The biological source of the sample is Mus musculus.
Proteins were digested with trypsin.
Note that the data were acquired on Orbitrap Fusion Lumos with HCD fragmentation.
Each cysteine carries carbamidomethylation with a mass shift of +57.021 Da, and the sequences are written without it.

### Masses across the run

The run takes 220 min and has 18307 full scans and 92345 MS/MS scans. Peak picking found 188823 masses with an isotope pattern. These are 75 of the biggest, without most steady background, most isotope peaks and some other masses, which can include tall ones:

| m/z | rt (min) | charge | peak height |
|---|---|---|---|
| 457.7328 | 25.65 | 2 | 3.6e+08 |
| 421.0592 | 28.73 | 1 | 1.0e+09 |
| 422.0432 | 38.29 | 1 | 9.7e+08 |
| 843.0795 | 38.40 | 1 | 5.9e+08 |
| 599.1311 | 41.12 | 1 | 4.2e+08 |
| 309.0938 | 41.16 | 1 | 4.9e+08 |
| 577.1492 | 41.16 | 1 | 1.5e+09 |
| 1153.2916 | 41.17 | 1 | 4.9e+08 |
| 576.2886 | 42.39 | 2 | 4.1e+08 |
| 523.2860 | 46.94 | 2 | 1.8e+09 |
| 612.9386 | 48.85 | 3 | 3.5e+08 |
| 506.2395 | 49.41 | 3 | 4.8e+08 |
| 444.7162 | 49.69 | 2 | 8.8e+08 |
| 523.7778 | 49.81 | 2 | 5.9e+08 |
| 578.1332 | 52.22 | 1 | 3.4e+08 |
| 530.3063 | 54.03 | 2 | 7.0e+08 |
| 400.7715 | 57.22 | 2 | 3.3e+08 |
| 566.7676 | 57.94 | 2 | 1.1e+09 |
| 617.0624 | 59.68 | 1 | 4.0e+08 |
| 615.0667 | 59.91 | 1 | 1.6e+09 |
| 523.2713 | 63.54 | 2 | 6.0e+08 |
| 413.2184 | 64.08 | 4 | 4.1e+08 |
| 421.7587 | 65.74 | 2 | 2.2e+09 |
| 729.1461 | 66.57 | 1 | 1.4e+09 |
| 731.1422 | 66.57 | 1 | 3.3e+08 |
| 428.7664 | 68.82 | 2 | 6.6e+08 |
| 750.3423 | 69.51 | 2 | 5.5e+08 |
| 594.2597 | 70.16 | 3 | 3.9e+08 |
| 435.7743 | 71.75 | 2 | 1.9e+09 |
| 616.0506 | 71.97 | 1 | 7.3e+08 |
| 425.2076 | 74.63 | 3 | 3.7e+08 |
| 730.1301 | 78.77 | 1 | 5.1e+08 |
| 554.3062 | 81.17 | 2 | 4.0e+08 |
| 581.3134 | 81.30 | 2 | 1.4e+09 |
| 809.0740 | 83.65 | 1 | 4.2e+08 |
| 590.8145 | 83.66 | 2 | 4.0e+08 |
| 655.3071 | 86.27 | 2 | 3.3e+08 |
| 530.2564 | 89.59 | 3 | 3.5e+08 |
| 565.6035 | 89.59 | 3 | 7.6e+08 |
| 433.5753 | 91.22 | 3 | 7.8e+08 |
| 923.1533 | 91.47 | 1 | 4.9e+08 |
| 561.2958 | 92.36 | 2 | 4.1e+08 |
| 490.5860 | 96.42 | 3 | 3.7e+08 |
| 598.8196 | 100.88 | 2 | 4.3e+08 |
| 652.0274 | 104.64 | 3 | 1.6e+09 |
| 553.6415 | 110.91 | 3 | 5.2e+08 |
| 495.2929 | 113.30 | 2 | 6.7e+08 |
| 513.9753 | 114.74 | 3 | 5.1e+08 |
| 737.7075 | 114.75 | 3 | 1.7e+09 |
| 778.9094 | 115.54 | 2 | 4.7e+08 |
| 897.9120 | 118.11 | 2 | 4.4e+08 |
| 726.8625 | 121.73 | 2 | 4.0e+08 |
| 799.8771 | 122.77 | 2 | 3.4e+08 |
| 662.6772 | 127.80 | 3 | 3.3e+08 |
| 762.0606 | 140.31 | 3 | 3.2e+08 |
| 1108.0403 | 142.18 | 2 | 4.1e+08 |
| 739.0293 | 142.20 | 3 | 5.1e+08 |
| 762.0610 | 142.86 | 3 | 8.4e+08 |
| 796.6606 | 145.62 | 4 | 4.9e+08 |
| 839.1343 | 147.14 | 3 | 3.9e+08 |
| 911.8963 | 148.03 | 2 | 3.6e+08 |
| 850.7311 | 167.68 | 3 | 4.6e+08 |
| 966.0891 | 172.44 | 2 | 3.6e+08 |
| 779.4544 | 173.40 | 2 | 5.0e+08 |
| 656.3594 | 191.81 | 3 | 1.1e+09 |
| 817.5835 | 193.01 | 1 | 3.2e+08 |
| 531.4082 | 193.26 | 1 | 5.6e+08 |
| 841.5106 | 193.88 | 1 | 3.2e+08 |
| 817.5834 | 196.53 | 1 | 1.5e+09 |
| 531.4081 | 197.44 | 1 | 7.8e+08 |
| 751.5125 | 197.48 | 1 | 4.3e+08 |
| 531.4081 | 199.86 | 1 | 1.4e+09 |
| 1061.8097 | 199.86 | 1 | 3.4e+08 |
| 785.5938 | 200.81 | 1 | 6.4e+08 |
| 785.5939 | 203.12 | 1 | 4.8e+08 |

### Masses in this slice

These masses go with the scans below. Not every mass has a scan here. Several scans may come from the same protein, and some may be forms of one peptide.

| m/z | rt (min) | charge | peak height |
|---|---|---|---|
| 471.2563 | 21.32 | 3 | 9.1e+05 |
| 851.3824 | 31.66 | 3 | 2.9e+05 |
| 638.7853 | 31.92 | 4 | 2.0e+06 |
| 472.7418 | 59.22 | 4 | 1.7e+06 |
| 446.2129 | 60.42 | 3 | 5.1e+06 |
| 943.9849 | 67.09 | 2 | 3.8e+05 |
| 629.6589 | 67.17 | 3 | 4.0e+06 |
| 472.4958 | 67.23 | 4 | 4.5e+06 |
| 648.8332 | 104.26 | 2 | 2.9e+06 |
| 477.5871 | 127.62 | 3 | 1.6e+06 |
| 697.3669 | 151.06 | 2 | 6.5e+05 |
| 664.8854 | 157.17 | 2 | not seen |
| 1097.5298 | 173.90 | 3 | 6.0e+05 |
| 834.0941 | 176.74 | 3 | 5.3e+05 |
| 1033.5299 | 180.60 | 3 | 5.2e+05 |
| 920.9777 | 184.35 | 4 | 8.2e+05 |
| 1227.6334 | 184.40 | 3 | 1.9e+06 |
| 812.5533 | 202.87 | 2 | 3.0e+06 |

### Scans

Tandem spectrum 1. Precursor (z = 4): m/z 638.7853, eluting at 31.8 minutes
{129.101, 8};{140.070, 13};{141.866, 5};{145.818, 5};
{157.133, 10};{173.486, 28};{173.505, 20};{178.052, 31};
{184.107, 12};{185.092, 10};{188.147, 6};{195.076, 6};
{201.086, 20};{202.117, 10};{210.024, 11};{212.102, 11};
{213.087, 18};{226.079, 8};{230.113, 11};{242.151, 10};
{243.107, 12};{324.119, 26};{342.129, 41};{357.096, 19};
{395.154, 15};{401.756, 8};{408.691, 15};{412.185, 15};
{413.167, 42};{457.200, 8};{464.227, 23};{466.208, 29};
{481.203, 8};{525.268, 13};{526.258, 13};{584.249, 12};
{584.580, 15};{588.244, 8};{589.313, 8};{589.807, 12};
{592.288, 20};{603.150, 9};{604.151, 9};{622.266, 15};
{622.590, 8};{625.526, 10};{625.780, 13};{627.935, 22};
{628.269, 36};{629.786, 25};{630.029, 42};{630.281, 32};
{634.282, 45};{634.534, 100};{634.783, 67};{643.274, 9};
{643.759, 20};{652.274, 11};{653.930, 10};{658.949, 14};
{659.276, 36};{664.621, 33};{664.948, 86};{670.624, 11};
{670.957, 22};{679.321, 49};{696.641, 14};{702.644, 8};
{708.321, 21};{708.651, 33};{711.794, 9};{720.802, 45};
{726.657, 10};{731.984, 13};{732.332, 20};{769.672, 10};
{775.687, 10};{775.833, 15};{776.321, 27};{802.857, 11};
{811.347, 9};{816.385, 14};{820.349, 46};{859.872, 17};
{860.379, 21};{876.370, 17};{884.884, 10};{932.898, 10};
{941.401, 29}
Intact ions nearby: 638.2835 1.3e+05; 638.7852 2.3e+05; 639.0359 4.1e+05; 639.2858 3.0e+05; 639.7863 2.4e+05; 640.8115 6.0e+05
Annotation: 201.086 (int(EA)); 202.117 (a2); 212.102 (b2-H2O); 213.087 (b2-NH3); 230.113 (b2); 242.151 (int(LQ)); 342.129 (b3-NH3); 408.691 (y7^2); 412.185 (b4-H2O); 413.167 (b4-NH3); 457.200 (y8-H2O^2); 464.227 (y4); 466.208 (y8^2); 525.268 (b5-H2O); 526.258 (b5-NH3); 588.244 (y10^2); 592.288 (y5); 627.935 (y16^3); 628.269 (y16^3 M+1); 634.282 (parent-H2O^4); 634.534 (parent-NH3^4); 634.783 (parent-NH3^4 M+1); 643.274 (y11-H2O^2); 643.759 (y11-NH3^2); 652.274 (y11^2); 670.624 (y17^3); 670.957 (y17^3 M+1); 679.321 (y6); 708.321 (y18^3); 708.651 (y18^3 M+1); 711.794 (y12-H2O^2); 720.802 (y12^2); 775.833 (y13-H2O^2); 776.321 (y13-NH3^2); 802.857 (b14-NH3^2); 811.347 (y14-H2O^2); 816.385 (y7); 820.349 (y14^2); 859.872 (b15-H2O^2); 860.379 (b15-H2O^2 M+1); 932.898 (y16-NH3^2); 941.401 (y16^2)
Likeliest peptide: QTEALQNQAQHQEDDHSQMGTR
ID confidence: almost certain
From: a variant or close relative of Pyridoxal-dependent decarboxylase domain-containing protein 1 (Pdxdc1, Q99K01)

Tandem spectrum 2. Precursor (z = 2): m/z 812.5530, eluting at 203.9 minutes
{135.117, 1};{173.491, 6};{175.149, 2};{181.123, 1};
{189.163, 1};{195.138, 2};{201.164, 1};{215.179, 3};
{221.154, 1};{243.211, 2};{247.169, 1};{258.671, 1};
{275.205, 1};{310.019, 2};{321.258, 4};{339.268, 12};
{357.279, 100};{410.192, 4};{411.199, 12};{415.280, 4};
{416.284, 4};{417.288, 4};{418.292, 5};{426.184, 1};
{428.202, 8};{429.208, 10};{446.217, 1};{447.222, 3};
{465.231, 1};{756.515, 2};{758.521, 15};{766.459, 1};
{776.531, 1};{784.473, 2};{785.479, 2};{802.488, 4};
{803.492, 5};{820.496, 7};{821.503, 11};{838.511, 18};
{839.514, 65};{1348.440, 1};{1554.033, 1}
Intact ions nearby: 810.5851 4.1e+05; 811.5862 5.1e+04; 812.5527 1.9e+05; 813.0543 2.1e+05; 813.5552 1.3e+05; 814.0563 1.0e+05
Annotation: none made
Likeliest peptide: unidentified

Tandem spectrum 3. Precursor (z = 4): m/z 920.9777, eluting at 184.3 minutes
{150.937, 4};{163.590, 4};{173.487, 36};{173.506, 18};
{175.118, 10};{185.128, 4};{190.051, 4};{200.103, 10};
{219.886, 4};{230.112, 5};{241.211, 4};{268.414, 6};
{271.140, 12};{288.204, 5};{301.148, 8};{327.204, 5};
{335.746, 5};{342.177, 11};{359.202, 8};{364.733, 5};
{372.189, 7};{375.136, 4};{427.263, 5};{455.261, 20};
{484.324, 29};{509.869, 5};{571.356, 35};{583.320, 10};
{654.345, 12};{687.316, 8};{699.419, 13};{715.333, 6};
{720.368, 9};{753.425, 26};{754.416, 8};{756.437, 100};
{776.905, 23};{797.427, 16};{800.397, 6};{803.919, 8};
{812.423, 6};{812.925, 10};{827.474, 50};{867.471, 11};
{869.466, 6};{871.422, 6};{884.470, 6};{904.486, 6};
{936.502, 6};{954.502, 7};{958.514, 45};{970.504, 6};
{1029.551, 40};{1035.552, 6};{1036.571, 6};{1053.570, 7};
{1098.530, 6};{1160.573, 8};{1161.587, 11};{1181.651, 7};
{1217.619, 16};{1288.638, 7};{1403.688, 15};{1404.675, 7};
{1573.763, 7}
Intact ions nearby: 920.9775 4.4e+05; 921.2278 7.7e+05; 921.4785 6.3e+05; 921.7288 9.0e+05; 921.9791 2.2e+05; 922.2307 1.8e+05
Annotation: 175.118 (y1); 185.128 (int(AL)); 200.103 (b2); 230.112 (int(AAS)); 271.140 (b3); 288.204 (y2); 301.148 (int(VNS)); 327.204 (int(ALAA)); 342.177 (b4); 372.189 (int(AVNS)); 375.136 (int(DAGM)); 427.263 (a5); 455.261 (b5); 484.324 (y4); 571.356 (y5); 583.320 (b6); 699.419 (y6); 753.425 (b8); 756.437 (y7); 827.474 (y8); 867.471 (b9); 954.502 (b10); 958.514 (y9); 1029.551 (y10); 1035.552 (b11-H2O); 1053.570 (b11); 1217.619 (y12); 1288.638 (y13); 1403.688 (y14)
Likeliest peptide: AQAALQAVNSVQSGNLALAASAAAVDAGMAMAGQSPVLR
ID confidence: almost certain
From: Polypyrimidine tract-binding protein 1 (Ptbp1, P17225)

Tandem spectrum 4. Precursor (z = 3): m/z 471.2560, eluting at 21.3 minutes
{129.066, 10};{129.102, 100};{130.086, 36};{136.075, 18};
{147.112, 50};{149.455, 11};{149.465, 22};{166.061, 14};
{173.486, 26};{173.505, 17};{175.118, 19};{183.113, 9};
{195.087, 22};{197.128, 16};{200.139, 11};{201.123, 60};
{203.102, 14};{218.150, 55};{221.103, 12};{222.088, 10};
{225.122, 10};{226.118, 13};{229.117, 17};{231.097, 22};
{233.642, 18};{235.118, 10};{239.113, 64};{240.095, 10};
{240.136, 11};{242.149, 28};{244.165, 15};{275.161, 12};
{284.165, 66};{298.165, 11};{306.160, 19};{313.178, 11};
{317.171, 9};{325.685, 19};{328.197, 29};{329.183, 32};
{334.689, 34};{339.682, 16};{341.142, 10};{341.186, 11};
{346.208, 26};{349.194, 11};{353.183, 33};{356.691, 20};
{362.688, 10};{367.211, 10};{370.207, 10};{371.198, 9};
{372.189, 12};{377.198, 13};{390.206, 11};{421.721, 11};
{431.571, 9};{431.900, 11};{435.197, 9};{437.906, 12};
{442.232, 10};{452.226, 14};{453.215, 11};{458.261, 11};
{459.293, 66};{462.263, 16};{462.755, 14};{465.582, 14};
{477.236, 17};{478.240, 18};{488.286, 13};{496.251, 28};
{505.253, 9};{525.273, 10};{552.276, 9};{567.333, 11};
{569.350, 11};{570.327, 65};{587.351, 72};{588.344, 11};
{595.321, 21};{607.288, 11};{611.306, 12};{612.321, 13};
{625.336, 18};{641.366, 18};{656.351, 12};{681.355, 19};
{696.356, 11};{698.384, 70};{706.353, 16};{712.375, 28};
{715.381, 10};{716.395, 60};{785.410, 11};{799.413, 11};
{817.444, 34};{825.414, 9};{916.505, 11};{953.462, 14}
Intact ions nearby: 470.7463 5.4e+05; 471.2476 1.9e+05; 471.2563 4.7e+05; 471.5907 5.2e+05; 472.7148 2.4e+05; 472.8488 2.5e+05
Annotation: 129.102 (y1-H2O); 130.086 (y1-NH3); 147.112 (y1); 200.139 (y2-H2O); 201.123 (y2-NH3); 203.102 (int(TE-CO)); 218.150 (y2); 221.103 (b2-H2O); 229.117 (int(EV)); 231.097 (int(TE)); 239.113 (b2); 242.149 (int(QL)); 298.165 (b5^2); 328.197 (y3-H2O); 329.183 (y3-NH3); 339.682 (b6-H2O^2); 346.208 (y3); 349.194 (b3-H2O); 367.211 (b3); 370.207 (int(QLQ)); 458.261 (int(KEVT)); 459.293 (y4); 465.582 (parent-NH3^3); 477.236 (b8^2); 478.240 (b4-H2O); 496.251 (b4); 525.273 (b9-NH3^2); 570.327 (y5-NH3); 587.351 (y5); 595.321 (b5); 696.356 (b6); 698.384 (y6-H2O); 716.395 (y6); 817.444 (y7); 825.414 (b7); 916.505 (y8); 953.462 (b8)
Likeliest peptide: THKEVTEQLQAK
ID confidence: almost certain
From: Protein FAM76A (Fam76a, Q922G2)

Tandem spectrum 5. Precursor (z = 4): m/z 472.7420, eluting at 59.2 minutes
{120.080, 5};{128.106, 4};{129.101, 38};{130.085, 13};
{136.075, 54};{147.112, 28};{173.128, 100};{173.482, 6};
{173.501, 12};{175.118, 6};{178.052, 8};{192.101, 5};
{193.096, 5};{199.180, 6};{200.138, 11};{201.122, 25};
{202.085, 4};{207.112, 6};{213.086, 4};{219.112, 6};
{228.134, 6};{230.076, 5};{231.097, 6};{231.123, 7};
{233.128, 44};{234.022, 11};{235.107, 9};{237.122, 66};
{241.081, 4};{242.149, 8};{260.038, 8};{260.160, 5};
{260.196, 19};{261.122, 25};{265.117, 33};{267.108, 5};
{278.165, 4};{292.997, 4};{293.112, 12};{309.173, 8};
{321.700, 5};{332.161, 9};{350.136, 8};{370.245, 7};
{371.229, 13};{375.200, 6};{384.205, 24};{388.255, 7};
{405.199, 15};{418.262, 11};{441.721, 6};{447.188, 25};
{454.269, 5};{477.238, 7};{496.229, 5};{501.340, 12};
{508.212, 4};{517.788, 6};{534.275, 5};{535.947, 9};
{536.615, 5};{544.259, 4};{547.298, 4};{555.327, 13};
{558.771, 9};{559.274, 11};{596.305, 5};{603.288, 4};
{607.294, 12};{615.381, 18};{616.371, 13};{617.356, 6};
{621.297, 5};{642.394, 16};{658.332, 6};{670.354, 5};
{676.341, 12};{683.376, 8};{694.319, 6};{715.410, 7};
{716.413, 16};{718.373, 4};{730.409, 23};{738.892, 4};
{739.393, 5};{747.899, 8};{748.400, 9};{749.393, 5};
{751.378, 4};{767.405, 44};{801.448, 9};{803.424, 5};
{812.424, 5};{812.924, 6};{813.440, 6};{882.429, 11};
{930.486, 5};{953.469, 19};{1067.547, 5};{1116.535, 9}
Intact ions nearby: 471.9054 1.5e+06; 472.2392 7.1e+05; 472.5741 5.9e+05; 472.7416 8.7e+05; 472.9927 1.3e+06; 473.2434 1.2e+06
Annotation: 129.101 (y1-H2O); 130.085 (y1-NH3); 136.075 (imm Y); 147.112 (y1); 237.122 (a2); 260.196 (y2); 265.117 (b2); 370.245 (y3-H2O); 371.229 (y3-NH3); 388.255 (y3); 501.340 (y4); 534.275 (y9^2); 544.259 (b9^2); 596.305 (y15^3); 615.381 (y5); 683.376 (y12^2); 694.319 (b12^2); 730.409 (y6); 738.892 (y13-H2O^2); 739.393 (y13-NH3^2); 747.899 (y13^2); 748.400 (y13^2 M+1); 801.448 (y7); 803.424 (y14-H2O^2); 812.424 (y14^2); 812.924 (y14^2 M+1); 930.486 (y8); 1067.547 (y9)
Likeliest peptide: TYEEGLKHEAN[Deamidated]NLQLK
ID confidence: more likely than not
Lower-ranked matches: TYEEGLKHEANN[Deamidated]LQLK (less likely)
Positional isomers that this scan does not fully resolve.
From: Stress-induced-phosphoprotein 1 (Stip1, Q60864)

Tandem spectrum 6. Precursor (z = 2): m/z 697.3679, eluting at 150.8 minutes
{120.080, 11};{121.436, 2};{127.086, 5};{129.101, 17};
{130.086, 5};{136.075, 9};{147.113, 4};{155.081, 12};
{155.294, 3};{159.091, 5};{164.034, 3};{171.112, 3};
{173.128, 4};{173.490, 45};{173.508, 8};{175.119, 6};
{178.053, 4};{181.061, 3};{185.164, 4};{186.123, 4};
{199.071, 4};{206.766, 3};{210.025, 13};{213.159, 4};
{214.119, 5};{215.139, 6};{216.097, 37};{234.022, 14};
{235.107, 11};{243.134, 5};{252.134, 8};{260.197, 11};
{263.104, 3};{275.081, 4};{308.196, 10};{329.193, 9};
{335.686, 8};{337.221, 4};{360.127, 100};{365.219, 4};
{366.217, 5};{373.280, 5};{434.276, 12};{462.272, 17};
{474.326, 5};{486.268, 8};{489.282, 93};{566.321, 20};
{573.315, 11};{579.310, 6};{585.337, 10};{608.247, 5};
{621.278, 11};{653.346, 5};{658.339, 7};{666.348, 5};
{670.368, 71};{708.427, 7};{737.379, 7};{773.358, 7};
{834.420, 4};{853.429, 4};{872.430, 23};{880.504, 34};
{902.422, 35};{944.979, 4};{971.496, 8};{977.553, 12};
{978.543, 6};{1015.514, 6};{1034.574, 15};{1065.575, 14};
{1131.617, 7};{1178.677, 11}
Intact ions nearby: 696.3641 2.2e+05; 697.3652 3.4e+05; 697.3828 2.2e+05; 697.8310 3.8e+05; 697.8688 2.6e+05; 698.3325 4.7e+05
Annotation: 120.080 (imm F); 175.119 (y1); 235.107 (a2); 252.134 (int(PGP)); 263.104 (b2); 308.196 (int(PPL)); 329.193 (y3); 335.686 (y6^2); 365.219 (int(GPPL)); 462.272 (int(PGPPL)); 489.282 (y9^2); 566.321 (y11^2); 573.315 (y5); 653.346 (y6-NH3); 670.368 (y6); 880.504 (y8); 977.553 (y9); 1034.574 (y10)
Likeliest peptide: DFPGPPLPPFPGR
ID confidence: almost certain
From: Melanoma inhibitory activity protein 2 (Mia2, Q91ZV0)
Likely interfering peptide: SRLEVSDDLENVCNWVVDTCLHK, 4+, precursor 697.83. Ions: 147.113 (y1); 486.268 (b4); 585.337 (b5); 658.339 (y5); 773.358 (y6); 872.430 (y7); 902.422 (b8); 971.496 (y8)

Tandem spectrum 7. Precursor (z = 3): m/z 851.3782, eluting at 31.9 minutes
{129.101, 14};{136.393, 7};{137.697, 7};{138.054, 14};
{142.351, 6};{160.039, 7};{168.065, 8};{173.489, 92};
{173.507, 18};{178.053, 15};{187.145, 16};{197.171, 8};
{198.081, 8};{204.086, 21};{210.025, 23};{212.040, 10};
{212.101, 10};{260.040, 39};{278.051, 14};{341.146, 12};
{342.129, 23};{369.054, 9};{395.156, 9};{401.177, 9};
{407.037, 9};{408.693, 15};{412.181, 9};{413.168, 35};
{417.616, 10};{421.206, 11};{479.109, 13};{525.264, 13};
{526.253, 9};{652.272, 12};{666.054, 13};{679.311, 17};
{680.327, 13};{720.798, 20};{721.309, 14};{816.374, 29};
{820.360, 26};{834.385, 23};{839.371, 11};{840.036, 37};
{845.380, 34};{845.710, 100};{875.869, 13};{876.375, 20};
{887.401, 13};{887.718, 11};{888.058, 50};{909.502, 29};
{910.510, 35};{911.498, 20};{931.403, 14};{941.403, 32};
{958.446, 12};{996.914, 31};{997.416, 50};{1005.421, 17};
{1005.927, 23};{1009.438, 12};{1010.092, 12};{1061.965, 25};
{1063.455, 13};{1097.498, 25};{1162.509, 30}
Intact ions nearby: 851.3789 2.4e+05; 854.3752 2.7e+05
The same neutral mass as scan 1, at another charge and at about the same time. Shared peaks include that scan's y6, y7, y7^2, y11^2, y12^2, y14^2 and y16^2.
Annotation: 212.101 (b2-H2O); 341.146 (b3-H2O); 342.129 (b3-NH3); 408.693 (y7^2); 412.181 (b4-H2O); 413.168 (b4-NH3); 525.264 (b5-H2O); 526.253 (b5-NH3); 652.272 (y11^2); 679.311 (y6); 680.327 (b12-H2O^2); 720.798 (y12^2); 816.374 (y7); 820.360 (y14^2); 845.380 (parent-H2O^3); 845.710 (parent-NH3^3); 875.869 (y15-NH3^2); 876.375 (y15-NH3^2 M+1); 931.403 (y8); 941.403 (y16^2); 996.914 (y17-NH3^2); 997.416 (y17-NH3^2 M+1); 1005.421 (y17^2); 1005.927 (y17^2 M+1); 1061.965 (y18^2); 1097.498 (y19^2)
Likeliest peptide: QTEALQNQAQHQEDDHSQMGTR
ID confidence: highly likely
From: a variant or close relative of Pyridoxal-dependent decarboxylase domain-containing protein 1 (Pdxdc1, Q99K01)

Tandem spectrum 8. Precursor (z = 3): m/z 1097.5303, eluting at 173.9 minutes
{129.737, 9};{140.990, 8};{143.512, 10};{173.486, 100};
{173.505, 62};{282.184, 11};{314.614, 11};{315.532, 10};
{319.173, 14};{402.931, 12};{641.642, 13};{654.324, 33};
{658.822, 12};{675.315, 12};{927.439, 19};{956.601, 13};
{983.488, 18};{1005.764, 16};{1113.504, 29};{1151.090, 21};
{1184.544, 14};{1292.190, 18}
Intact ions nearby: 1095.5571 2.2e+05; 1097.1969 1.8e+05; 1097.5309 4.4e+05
Annotation: 282.184 (b3-H2O); 319.173 (y3); 654.324 (y6); 927.439 (y8); 1113.504 (y10); 1184.544 (y11)
Likeliest peptide: VSLEPSIMYNVTELNSVTQAGECISTFGSR as its M+1 isotope
ID confidence: about even
From: Trafficking protein particle complex subunit 13 (Trappc13, Q3TIR1), if the peptide is right

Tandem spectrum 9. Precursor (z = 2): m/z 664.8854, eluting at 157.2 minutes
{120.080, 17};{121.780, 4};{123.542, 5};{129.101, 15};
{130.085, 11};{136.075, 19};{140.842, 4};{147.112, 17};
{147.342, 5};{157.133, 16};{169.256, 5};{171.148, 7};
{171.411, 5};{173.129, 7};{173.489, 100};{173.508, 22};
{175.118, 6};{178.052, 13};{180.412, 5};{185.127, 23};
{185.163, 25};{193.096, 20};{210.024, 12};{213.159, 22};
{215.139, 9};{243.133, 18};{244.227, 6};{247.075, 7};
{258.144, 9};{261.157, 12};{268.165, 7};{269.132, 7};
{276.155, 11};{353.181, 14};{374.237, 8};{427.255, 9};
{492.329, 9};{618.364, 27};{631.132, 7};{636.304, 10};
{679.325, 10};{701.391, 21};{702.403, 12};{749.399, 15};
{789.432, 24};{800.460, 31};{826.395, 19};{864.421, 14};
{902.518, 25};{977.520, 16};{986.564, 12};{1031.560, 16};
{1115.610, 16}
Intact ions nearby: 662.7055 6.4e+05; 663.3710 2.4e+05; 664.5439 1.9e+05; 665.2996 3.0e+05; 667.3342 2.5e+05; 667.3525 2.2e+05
Annotation: 129.101 (y1-H2O); 130.085 (y1-NH3); 147.112 (y1); 157.133 (a2); 185.127 (b2); 258.144 (y2-H2O); 276.155 (y2); 427.255 (b4); 702.403 (y6); 789.432 (y7); 902.518 (y8); 1031.560 (y9)
Likeliest peptide: LALELSALIEEK
ID confidence: almost certain
From: Melanoma inhibitory activity protein 2 (Mia2, Q91ZV0)
Likely interfering peptide: VLESVVADLLNR, 2+, precursor 664.38. Ions: 175.118 (y1); 213.159 (b2); 701.391 (y6); 800.460 (y7); 986.564 (y9); 1115.610 (y10)

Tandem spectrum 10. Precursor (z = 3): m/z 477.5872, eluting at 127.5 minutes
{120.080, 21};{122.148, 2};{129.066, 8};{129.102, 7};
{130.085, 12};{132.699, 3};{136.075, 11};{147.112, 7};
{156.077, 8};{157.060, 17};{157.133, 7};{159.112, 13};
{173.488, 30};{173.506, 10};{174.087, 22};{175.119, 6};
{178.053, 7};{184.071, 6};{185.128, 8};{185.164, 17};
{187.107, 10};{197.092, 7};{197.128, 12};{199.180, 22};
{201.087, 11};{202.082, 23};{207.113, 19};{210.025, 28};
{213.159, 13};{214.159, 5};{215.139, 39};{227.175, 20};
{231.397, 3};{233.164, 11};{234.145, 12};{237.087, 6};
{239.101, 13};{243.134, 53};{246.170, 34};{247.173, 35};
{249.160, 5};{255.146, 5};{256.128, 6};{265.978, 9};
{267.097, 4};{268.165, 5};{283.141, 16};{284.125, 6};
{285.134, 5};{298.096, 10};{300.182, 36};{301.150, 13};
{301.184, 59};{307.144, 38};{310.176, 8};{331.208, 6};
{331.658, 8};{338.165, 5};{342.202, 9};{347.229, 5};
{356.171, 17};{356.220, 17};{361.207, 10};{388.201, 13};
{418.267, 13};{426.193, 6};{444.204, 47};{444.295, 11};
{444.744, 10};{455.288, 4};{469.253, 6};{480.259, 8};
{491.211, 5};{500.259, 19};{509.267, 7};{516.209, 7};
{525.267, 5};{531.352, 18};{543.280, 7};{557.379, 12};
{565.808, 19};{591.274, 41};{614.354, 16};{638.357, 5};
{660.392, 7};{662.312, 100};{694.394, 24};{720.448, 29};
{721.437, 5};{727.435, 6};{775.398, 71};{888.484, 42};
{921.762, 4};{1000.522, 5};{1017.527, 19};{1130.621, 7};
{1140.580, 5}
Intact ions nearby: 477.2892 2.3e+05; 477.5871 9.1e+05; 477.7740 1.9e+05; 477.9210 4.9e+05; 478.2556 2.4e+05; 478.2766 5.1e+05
Annotation: 120.080 (imm F); 129.102 (y1-H2O); 130.085 (y1-NH3); 147.112 (y1); 174.087 (a2); 184.071 (b2-H2O); 202.082 (b2); 283.141 (b3-H2O); 284.125 (b3-NH3); 301.150 (b3); 307.144 (y2); 331.658 (y5^2); 342.202 (int(VLE)); 356.171 (int(AFH)); 356.220 (int(LEI)); 388.201 (y6^2); 426.193 (y3-H2O); 444.204 (y3); 444.744 (y7^2); 455.288 (int(VLEI)); 500.259 (y8-H2O^2); 509.267 (y8^2); 516.209 (int(AFHC)); 525.267 (b5-H2O); 543.280 (b5); 565.808 (y9^2); 591.274 (y4); 638.357 (b6-H2O); 662.312 (y5); 775.398 (y6); 888.484 (y7); 1017.527 (y8); 1130.621 (y9)
Likeliest peptide: NSVLEIIAFHCK
ID confidence: almost certain
From: Transient receptor potential cation channel subfamily V member 2 (Trpv2, Q9WTR1)

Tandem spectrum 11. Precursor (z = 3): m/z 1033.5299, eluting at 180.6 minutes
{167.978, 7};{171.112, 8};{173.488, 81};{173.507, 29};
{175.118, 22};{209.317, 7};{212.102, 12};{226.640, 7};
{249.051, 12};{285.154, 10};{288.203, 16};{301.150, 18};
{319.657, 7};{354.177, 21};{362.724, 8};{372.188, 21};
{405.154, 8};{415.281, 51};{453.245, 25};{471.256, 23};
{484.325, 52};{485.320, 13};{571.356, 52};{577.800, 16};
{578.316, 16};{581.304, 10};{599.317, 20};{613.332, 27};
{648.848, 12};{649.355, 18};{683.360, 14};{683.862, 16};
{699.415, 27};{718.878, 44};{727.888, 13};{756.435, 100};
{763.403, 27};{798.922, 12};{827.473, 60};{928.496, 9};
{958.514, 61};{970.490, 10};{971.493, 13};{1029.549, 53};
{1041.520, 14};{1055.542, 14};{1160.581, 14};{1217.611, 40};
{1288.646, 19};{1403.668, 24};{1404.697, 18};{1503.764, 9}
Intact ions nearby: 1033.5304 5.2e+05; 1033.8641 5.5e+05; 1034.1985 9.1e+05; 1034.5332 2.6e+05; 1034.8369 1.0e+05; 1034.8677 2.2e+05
Compared with scan 3, this peptide measures about 582.31 Da lighter. The peaks in common include that scan's y6, y7, y8, y9, y10, y12, y13 and y14. Shifted by that mass: that scan's b8 to 171.112 (b2 here), b9 to 285.154 (b3 here), b10 to 372.188 (b4 here), b11 to 471.256 (b5 here).
Annotation: 171.112 (b2); 175.118 (y1); 285.154 (b3); 288.203 (y2); 301.150 (int(VNS)); 354.177 (b4-H2O); 372.188 (b4); 453.245 (b5-H2O); 471.256 (b5); 484.325 (y4); 571.356 (y5); 581.304 (b6-H2O); 599.317 (b6); 699.415 (y6); 756.435 (y7); 827.473 (y8); 958.514 (y9); 970.490 (b10); 1029.549 (y10); 1041.520 (b11); 1160.581 (y11); 1217.611 (y12); 1288.646 (y13); 1403.668 (y14)
Likeliest peptide: AVNSVQSGNLALAASAAAVDAGMAMAGQSPVLR
ID confidence: almost certain
From: Polypyrimidine tract-binding protein 1 (Ptbp1, P17225)

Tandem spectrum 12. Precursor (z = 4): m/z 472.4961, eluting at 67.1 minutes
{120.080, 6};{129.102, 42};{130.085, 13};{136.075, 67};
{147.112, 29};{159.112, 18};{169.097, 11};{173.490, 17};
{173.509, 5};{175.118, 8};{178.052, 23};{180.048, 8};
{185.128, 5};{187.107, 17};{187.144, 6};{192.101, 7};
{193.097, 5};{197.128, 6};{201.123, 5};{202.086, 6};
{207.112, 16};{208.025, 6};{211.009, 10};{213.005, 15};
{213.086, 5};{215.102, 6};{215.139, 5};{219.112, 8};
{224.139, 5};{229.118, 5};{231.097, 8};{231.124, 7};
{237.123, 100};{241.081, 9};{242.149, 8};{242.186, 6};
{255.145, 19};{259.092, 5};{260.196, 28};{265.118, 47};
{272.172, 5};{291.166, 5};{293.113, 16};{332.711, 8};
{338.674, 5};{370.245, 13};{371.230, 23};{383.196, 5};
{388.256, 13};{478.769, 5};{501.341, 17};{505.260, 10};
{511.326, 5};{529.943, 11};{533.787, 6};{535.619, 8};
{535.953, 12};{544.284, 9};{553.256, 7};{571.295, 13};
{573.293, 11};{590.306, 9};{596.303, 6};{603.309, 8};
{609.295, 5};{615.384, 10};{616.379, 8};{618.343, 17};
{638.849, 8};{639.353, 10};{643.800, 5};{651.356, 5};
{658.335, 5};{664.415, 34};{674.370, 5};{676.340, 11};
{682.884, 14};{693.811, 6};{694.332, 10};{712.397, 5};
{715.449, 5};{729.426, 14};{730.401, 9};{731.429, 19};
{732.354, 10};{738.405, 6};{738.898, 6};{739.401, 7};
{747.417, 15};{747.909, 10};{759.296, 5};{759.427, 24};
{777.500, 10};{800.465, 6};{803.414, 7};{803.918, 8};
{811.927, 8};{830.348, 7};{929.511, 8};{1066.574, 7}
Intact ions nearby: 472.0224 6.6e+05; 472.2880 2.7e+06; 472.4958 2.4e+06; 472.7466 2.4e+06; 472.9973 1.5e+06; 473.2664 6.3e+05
Annotation: 129.102 (y1-H2O); 130.085 (y1-NH3); 136.075 (imm Y); 147.112 (y1); 237.123 (a2); 242.186 (y2-H2O); 260.196 (y2); 265.118 (b2); 370.245 (y3-H2O); 371.230 (y3-NH3); 388.256 (y3); 501.341 (y4); 533.787 (y9^2); 615.384 (y5); 674.370 (y12-NH3^2); 682.884 (y12^2); 693.811 (b12^2); 712.397 (y6-NH3); 729.426 (y6); 738.405 (y13-H2O^2); 738.898 (y13-NH3^2); 739.401 (y13-NH3^2 M+1); 747.417 (y13^2); 800.465 (y7); 803.414 (y14-NH3^2); 803.918 (y14-NH3^2 M+1); 811.927 (y14^2); 929.511 (y8); 1066.574 (y9)
Likeliest peptide: TYEEGLKHEANNLQLK
ID confidence: almost certain
From: Stress-induced-phosphoprotein 1 (Stip1, Q60864)

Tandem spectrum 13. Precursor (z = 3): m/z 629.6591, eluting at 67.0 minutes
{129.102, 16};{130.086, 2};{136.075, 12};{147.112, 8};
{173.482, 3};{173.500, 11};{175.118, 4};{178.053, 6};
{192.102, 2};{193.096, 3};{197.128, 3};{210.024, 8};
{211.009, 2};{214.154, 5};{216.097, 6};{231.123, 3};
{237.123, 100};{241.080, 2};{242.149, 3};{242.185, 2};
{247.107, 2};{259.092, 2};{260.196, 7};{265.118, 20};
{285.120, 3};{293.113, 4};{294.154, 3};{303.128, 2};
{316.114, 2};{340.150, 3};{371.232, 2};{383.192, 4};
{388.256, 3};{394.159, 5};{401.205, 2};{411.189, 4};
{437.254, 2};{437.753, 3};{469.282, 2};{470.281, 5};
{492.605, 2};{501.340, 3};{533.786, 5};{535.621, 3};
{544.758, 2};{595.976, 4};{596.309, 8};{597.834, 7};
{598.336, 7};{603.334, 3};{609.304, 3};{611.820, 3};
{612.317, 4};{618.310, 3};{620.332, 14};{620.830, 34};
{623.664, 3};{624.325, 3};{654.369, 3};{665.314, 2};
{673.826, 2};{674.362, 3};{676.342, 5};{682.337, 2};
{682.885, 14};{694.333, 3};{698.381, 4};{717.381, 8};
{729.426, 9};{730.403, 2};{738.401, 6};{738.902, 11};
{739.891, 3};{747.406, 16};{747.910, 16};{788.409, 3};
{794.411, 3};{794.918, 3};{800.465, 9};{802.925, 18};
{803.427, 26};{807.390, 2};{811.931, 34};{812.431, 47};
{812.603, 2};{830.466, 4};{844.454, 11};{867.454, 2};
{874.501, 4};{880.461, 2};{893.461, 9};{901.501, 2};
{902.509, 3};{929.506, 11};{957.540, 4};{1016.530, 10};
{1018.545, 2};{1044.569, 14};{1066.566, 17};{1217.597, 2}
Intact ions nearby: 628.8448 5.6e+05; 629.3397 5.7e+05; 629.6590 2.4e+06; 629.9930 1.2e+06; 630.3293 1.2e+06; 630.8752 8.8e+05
The same neutral mass as scan 12, in a different charge state and at about the same time. Shared peaks include that scan's y6, y7, y8, y9, y9^2, y12^2, y13^2 and y14^2.
Annotation: 129.102 (y1-H2O); 130.086 (y1-NH3); 136.075 (imm Y); 147.112 (y1); 214.154 (int(LQ-CO)); 237.123 (a2); 241.080 (int(EE-H2O)); 242.149 (int(LQ)); 242.185 (y2-H2O); 247.107 (b2-H2O); 259.092 (int(EE)); 260.196 (y2); 265.118 (b2); 293.113 (int(YE)); 316.114 (int(EEG)); 371.232 (y3-NH3); 388.256 (y3); 394.159 (b3); 501.340 (y4); 533.786 (y9^2); 595.976 (y15^3); 596.309 (y15^3 M+1); 597.834 (y10^2); 598.336 (y10^2 M+1); 623.664 (parent-H2O^3); 654.369 (y11^2); 682.885 (y12^2); 729.426 (y6); 738.401 (y13-H2O^2); 738.902 (y13-NH3^2); 747.406 (y13^2); 747.910 (y13^2 M+1); 800.465 (y7); 802.925 (y14-H2O^2); 803.427 (y14-H2O^2 M+1); 811.931 (y14^2); 812.431 (y14^2 M+1); 893.461 (y15^2); 929.506 (y8); 1066.566 (y9)
Likeliest peptide: TYEEGLKHEANNLQLK
ID confidence: almost certain
From: Stress-induced-phosphoprotein 1 (Stip1, Q60864)

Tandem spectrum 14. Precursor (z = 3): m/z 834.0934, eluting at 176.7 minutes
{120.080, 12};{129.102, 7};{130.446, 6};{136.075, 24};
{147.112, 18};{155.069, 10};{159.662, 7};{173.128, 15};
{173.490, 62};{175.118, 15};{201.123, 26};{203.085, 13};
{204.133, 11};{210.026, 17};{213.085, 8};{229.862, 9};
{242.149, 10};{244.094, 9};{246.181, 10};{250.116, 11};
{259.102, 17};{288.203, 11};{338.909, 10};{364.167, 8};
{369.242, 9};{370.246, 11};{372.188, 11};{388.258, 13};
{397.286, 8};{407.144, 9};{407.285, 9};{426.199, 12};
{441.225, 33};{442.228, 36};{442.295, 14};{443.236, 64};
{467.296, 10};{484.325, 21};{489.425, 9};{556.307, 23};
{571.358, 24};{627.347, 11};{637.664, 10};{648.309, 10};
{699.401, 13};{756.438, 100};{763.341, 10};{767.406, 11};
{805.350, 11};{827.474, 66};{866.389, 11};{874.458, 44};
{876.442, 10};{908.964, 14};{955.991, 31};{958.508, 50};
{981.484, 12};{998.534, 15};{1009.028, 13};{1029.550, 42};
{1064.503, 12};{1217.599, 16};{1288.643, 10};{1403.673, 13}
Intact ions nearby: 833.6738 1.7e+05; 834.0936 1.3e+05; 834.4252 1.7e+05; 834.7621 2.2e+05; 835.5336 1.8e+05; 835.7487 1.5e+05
Compared with scan 11, the neutral mass is about 598.31 Da lighter. Recurring here: that scan's y5, y7, y8, y9, y10, y12, y13 and y14. Shifted by that mass: scan 11's b10 to 372.188 (b4 here).
Annotation: 175.118 (y1); 203.085 (int(MA)); 242.149 (int(AAV)); 244.094 (int(DAG)); 259.102 (b3); 288.203 (y2); 370.246 (y3-NH3); 372.188 (b4); 426.199 (b5-NH3); 467.296 (y4-NH3); 484.325 (y4); 556.307 (b6); 571.358 (y5); 627.347 (b7); 756.438 (y7); 767.406 (b9-H2O); 827.474 (y8); 958.508 (y9); 981.484 (b12-NH3); 998.534 (b12); 1029.550 (y10); 1217.599 (y12); 1288.643 (y13); 1403.673 (y14)
Likeliest peptide: SGNLALAASAAAVDAGMAMAGQSPVLR
ID confidence: almost certain
From: Polypyrimidine tract-binding protein 1 (Ptbp1, P17225)

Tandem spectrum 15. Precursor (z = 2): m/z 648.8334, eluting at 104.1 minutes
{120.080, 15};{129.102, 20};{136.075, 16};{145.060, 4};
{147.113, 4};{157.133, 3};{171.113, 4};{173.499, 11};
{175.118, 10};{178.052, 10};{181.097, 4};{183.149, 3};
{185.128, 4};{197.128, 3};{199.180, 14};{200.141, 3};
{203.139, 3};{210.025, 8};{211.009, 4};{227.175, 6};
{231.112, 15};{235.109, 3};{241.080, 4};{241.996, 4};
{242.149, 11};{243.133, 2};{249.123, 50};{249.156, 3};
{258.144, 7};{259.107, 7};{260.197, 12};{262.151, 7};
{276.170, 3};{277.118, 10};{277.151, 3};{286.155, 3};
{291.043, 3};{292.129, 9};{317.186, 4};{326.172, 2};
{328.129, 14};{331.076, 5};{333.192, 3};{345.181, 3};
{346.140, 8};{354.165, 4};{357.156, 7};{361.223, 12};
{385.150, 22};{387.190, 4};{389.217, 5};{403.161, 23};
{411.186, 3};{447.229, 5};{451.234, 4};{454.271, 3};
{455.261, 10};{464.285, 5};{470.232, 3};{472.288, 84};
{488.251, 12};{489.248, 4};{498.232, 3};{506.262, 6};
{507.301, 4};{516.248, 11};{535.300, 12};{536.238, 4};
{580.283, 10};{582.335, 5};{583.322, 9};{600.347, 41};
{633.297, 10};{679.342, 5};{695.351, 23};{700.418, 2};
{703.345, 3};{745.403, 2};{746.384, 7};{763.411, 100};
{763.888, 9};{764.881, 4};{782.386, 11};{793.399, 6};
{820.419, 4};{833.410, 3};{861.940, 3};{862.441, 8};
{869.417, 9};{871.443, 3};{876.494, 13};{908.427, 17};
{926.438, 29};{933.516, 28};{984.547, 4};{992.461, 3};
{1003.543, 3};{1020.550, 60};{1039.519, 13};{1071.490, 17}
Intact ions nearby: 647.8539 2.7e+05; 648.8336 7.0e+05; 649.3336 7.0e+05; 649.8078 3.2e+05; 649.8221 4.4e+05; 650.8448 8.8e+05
Annotation: 120.080 (imm F); 136.075 (imm Y); 145.060 (int(SG)); 171.113 (int(GL)); 175.118 (y1); 235.109 (int(FS)); 249.123 (a2); 258.144 (int(SGL)); 259.107 (b2-H2O); 262.151 (y2); 277.118 (b2); 292.129 (int(YQ)); 346.140 (b3-H2O); 403.161 (b4-H2O); 455.261 (y4-NH3); 472.288 (y4); 516.248 (b5-H2O); 582.335 (y5-H2O); 583.322 (y5-NH3); 600.347 (y5); 745.403 (y6-H2O); 746.384 (y6-NH3); 763.411 (y6); 876.494 (y7); 933.516 (y8); 1020.550 (y9)
Likeliest peptide: EFSGLYQPLSR
ID confidence: almost certain
From: Transient receptor potential cation channel subfamily V member 2 (Trpv2, Q9WTR1)

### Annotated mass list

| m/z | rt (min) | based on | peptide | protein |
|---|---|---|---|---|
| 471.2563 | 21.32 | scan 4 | THKEVTEQLQAK | Fam76a |
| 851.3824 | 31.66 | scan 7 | QTEALQNQAQHQEDDHSQMGTR | a variant or close relative of Pdxdc1 |
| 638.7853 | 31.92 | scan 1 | QTEALQNQAQHQEDDHSQMGTR | a variant or close relative of Pdxdc1 |
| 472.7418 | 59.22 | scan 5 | TYEEGLKHEAN[Deamidated]NLQLK (site uncertain) | Stip1 |
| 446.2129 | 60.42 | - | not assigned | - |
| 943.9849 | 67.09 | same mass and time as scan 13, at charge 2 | TYEEGLKHEANNLQLK | Stip1 |
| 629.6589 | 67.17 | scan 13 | TYEEGLKHEANNLQLK | Stip1 |
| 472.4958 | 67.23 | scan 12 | TYEEGLKHEANNLQLK | Stip1 |
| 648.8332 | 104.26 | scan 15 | EFSGLYQPLSR | Trpv2 |
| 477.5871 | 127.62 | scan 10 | NSVLEIIAFHCK | Trpv2 |
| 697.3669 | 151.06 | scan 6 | DFPGPPLPPFPGR | Mia2 |
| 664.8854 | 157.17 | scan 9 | LALELSALIEEK | Mia2 |
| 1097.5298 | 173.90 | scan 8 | VSLEPSIMYNVTELNSVTQAGECISTFGSR as its M+1 isotope (uncertain) | Trappc13, if the peptide is right |
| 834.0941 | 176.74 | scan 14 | SGNLALAASAAAVDAGMAMAGQSPVLR | Ptbp1 |
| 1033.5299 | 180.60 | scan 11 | AVNSVQSGNLALAASAAAVDAGMAMAGQSPVLR | Ptbp1 |
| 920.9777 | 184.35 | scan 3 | AQAALQAVNSVQSGNLALAASAAAVDAGMAMAGQSPVLR | Ptbp1 |
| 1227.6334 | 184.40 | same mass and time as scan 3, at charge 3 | AQAALQAVNSVQSGNLALAASAAAVDAGMAMAGQSPVLR | Ptbp1 |
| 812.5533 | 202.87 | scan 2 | not assigned | - |

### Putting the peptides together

- Scans 3, 11 and 14: 3 peptides of Polypyrimidine tract-binding protein 1 (Ptbp1, P17225). These scans cover residues 146-184 of its 555 residues.
- Scans 6 and 9: 2 peptides of Melanoma inhibitory activity protein 2 (Mia2, Q91ZV0). These scans cover residues 668-679 and 1332-1344 of its 1396 residues.
- Scans 10 and 15: 2 peptides of Transient receptor potential cation channel subfamily V member 2 (Trpv2, Q9WTR1). These scans cover residues 313-323 and 349-360 of its 756 residues.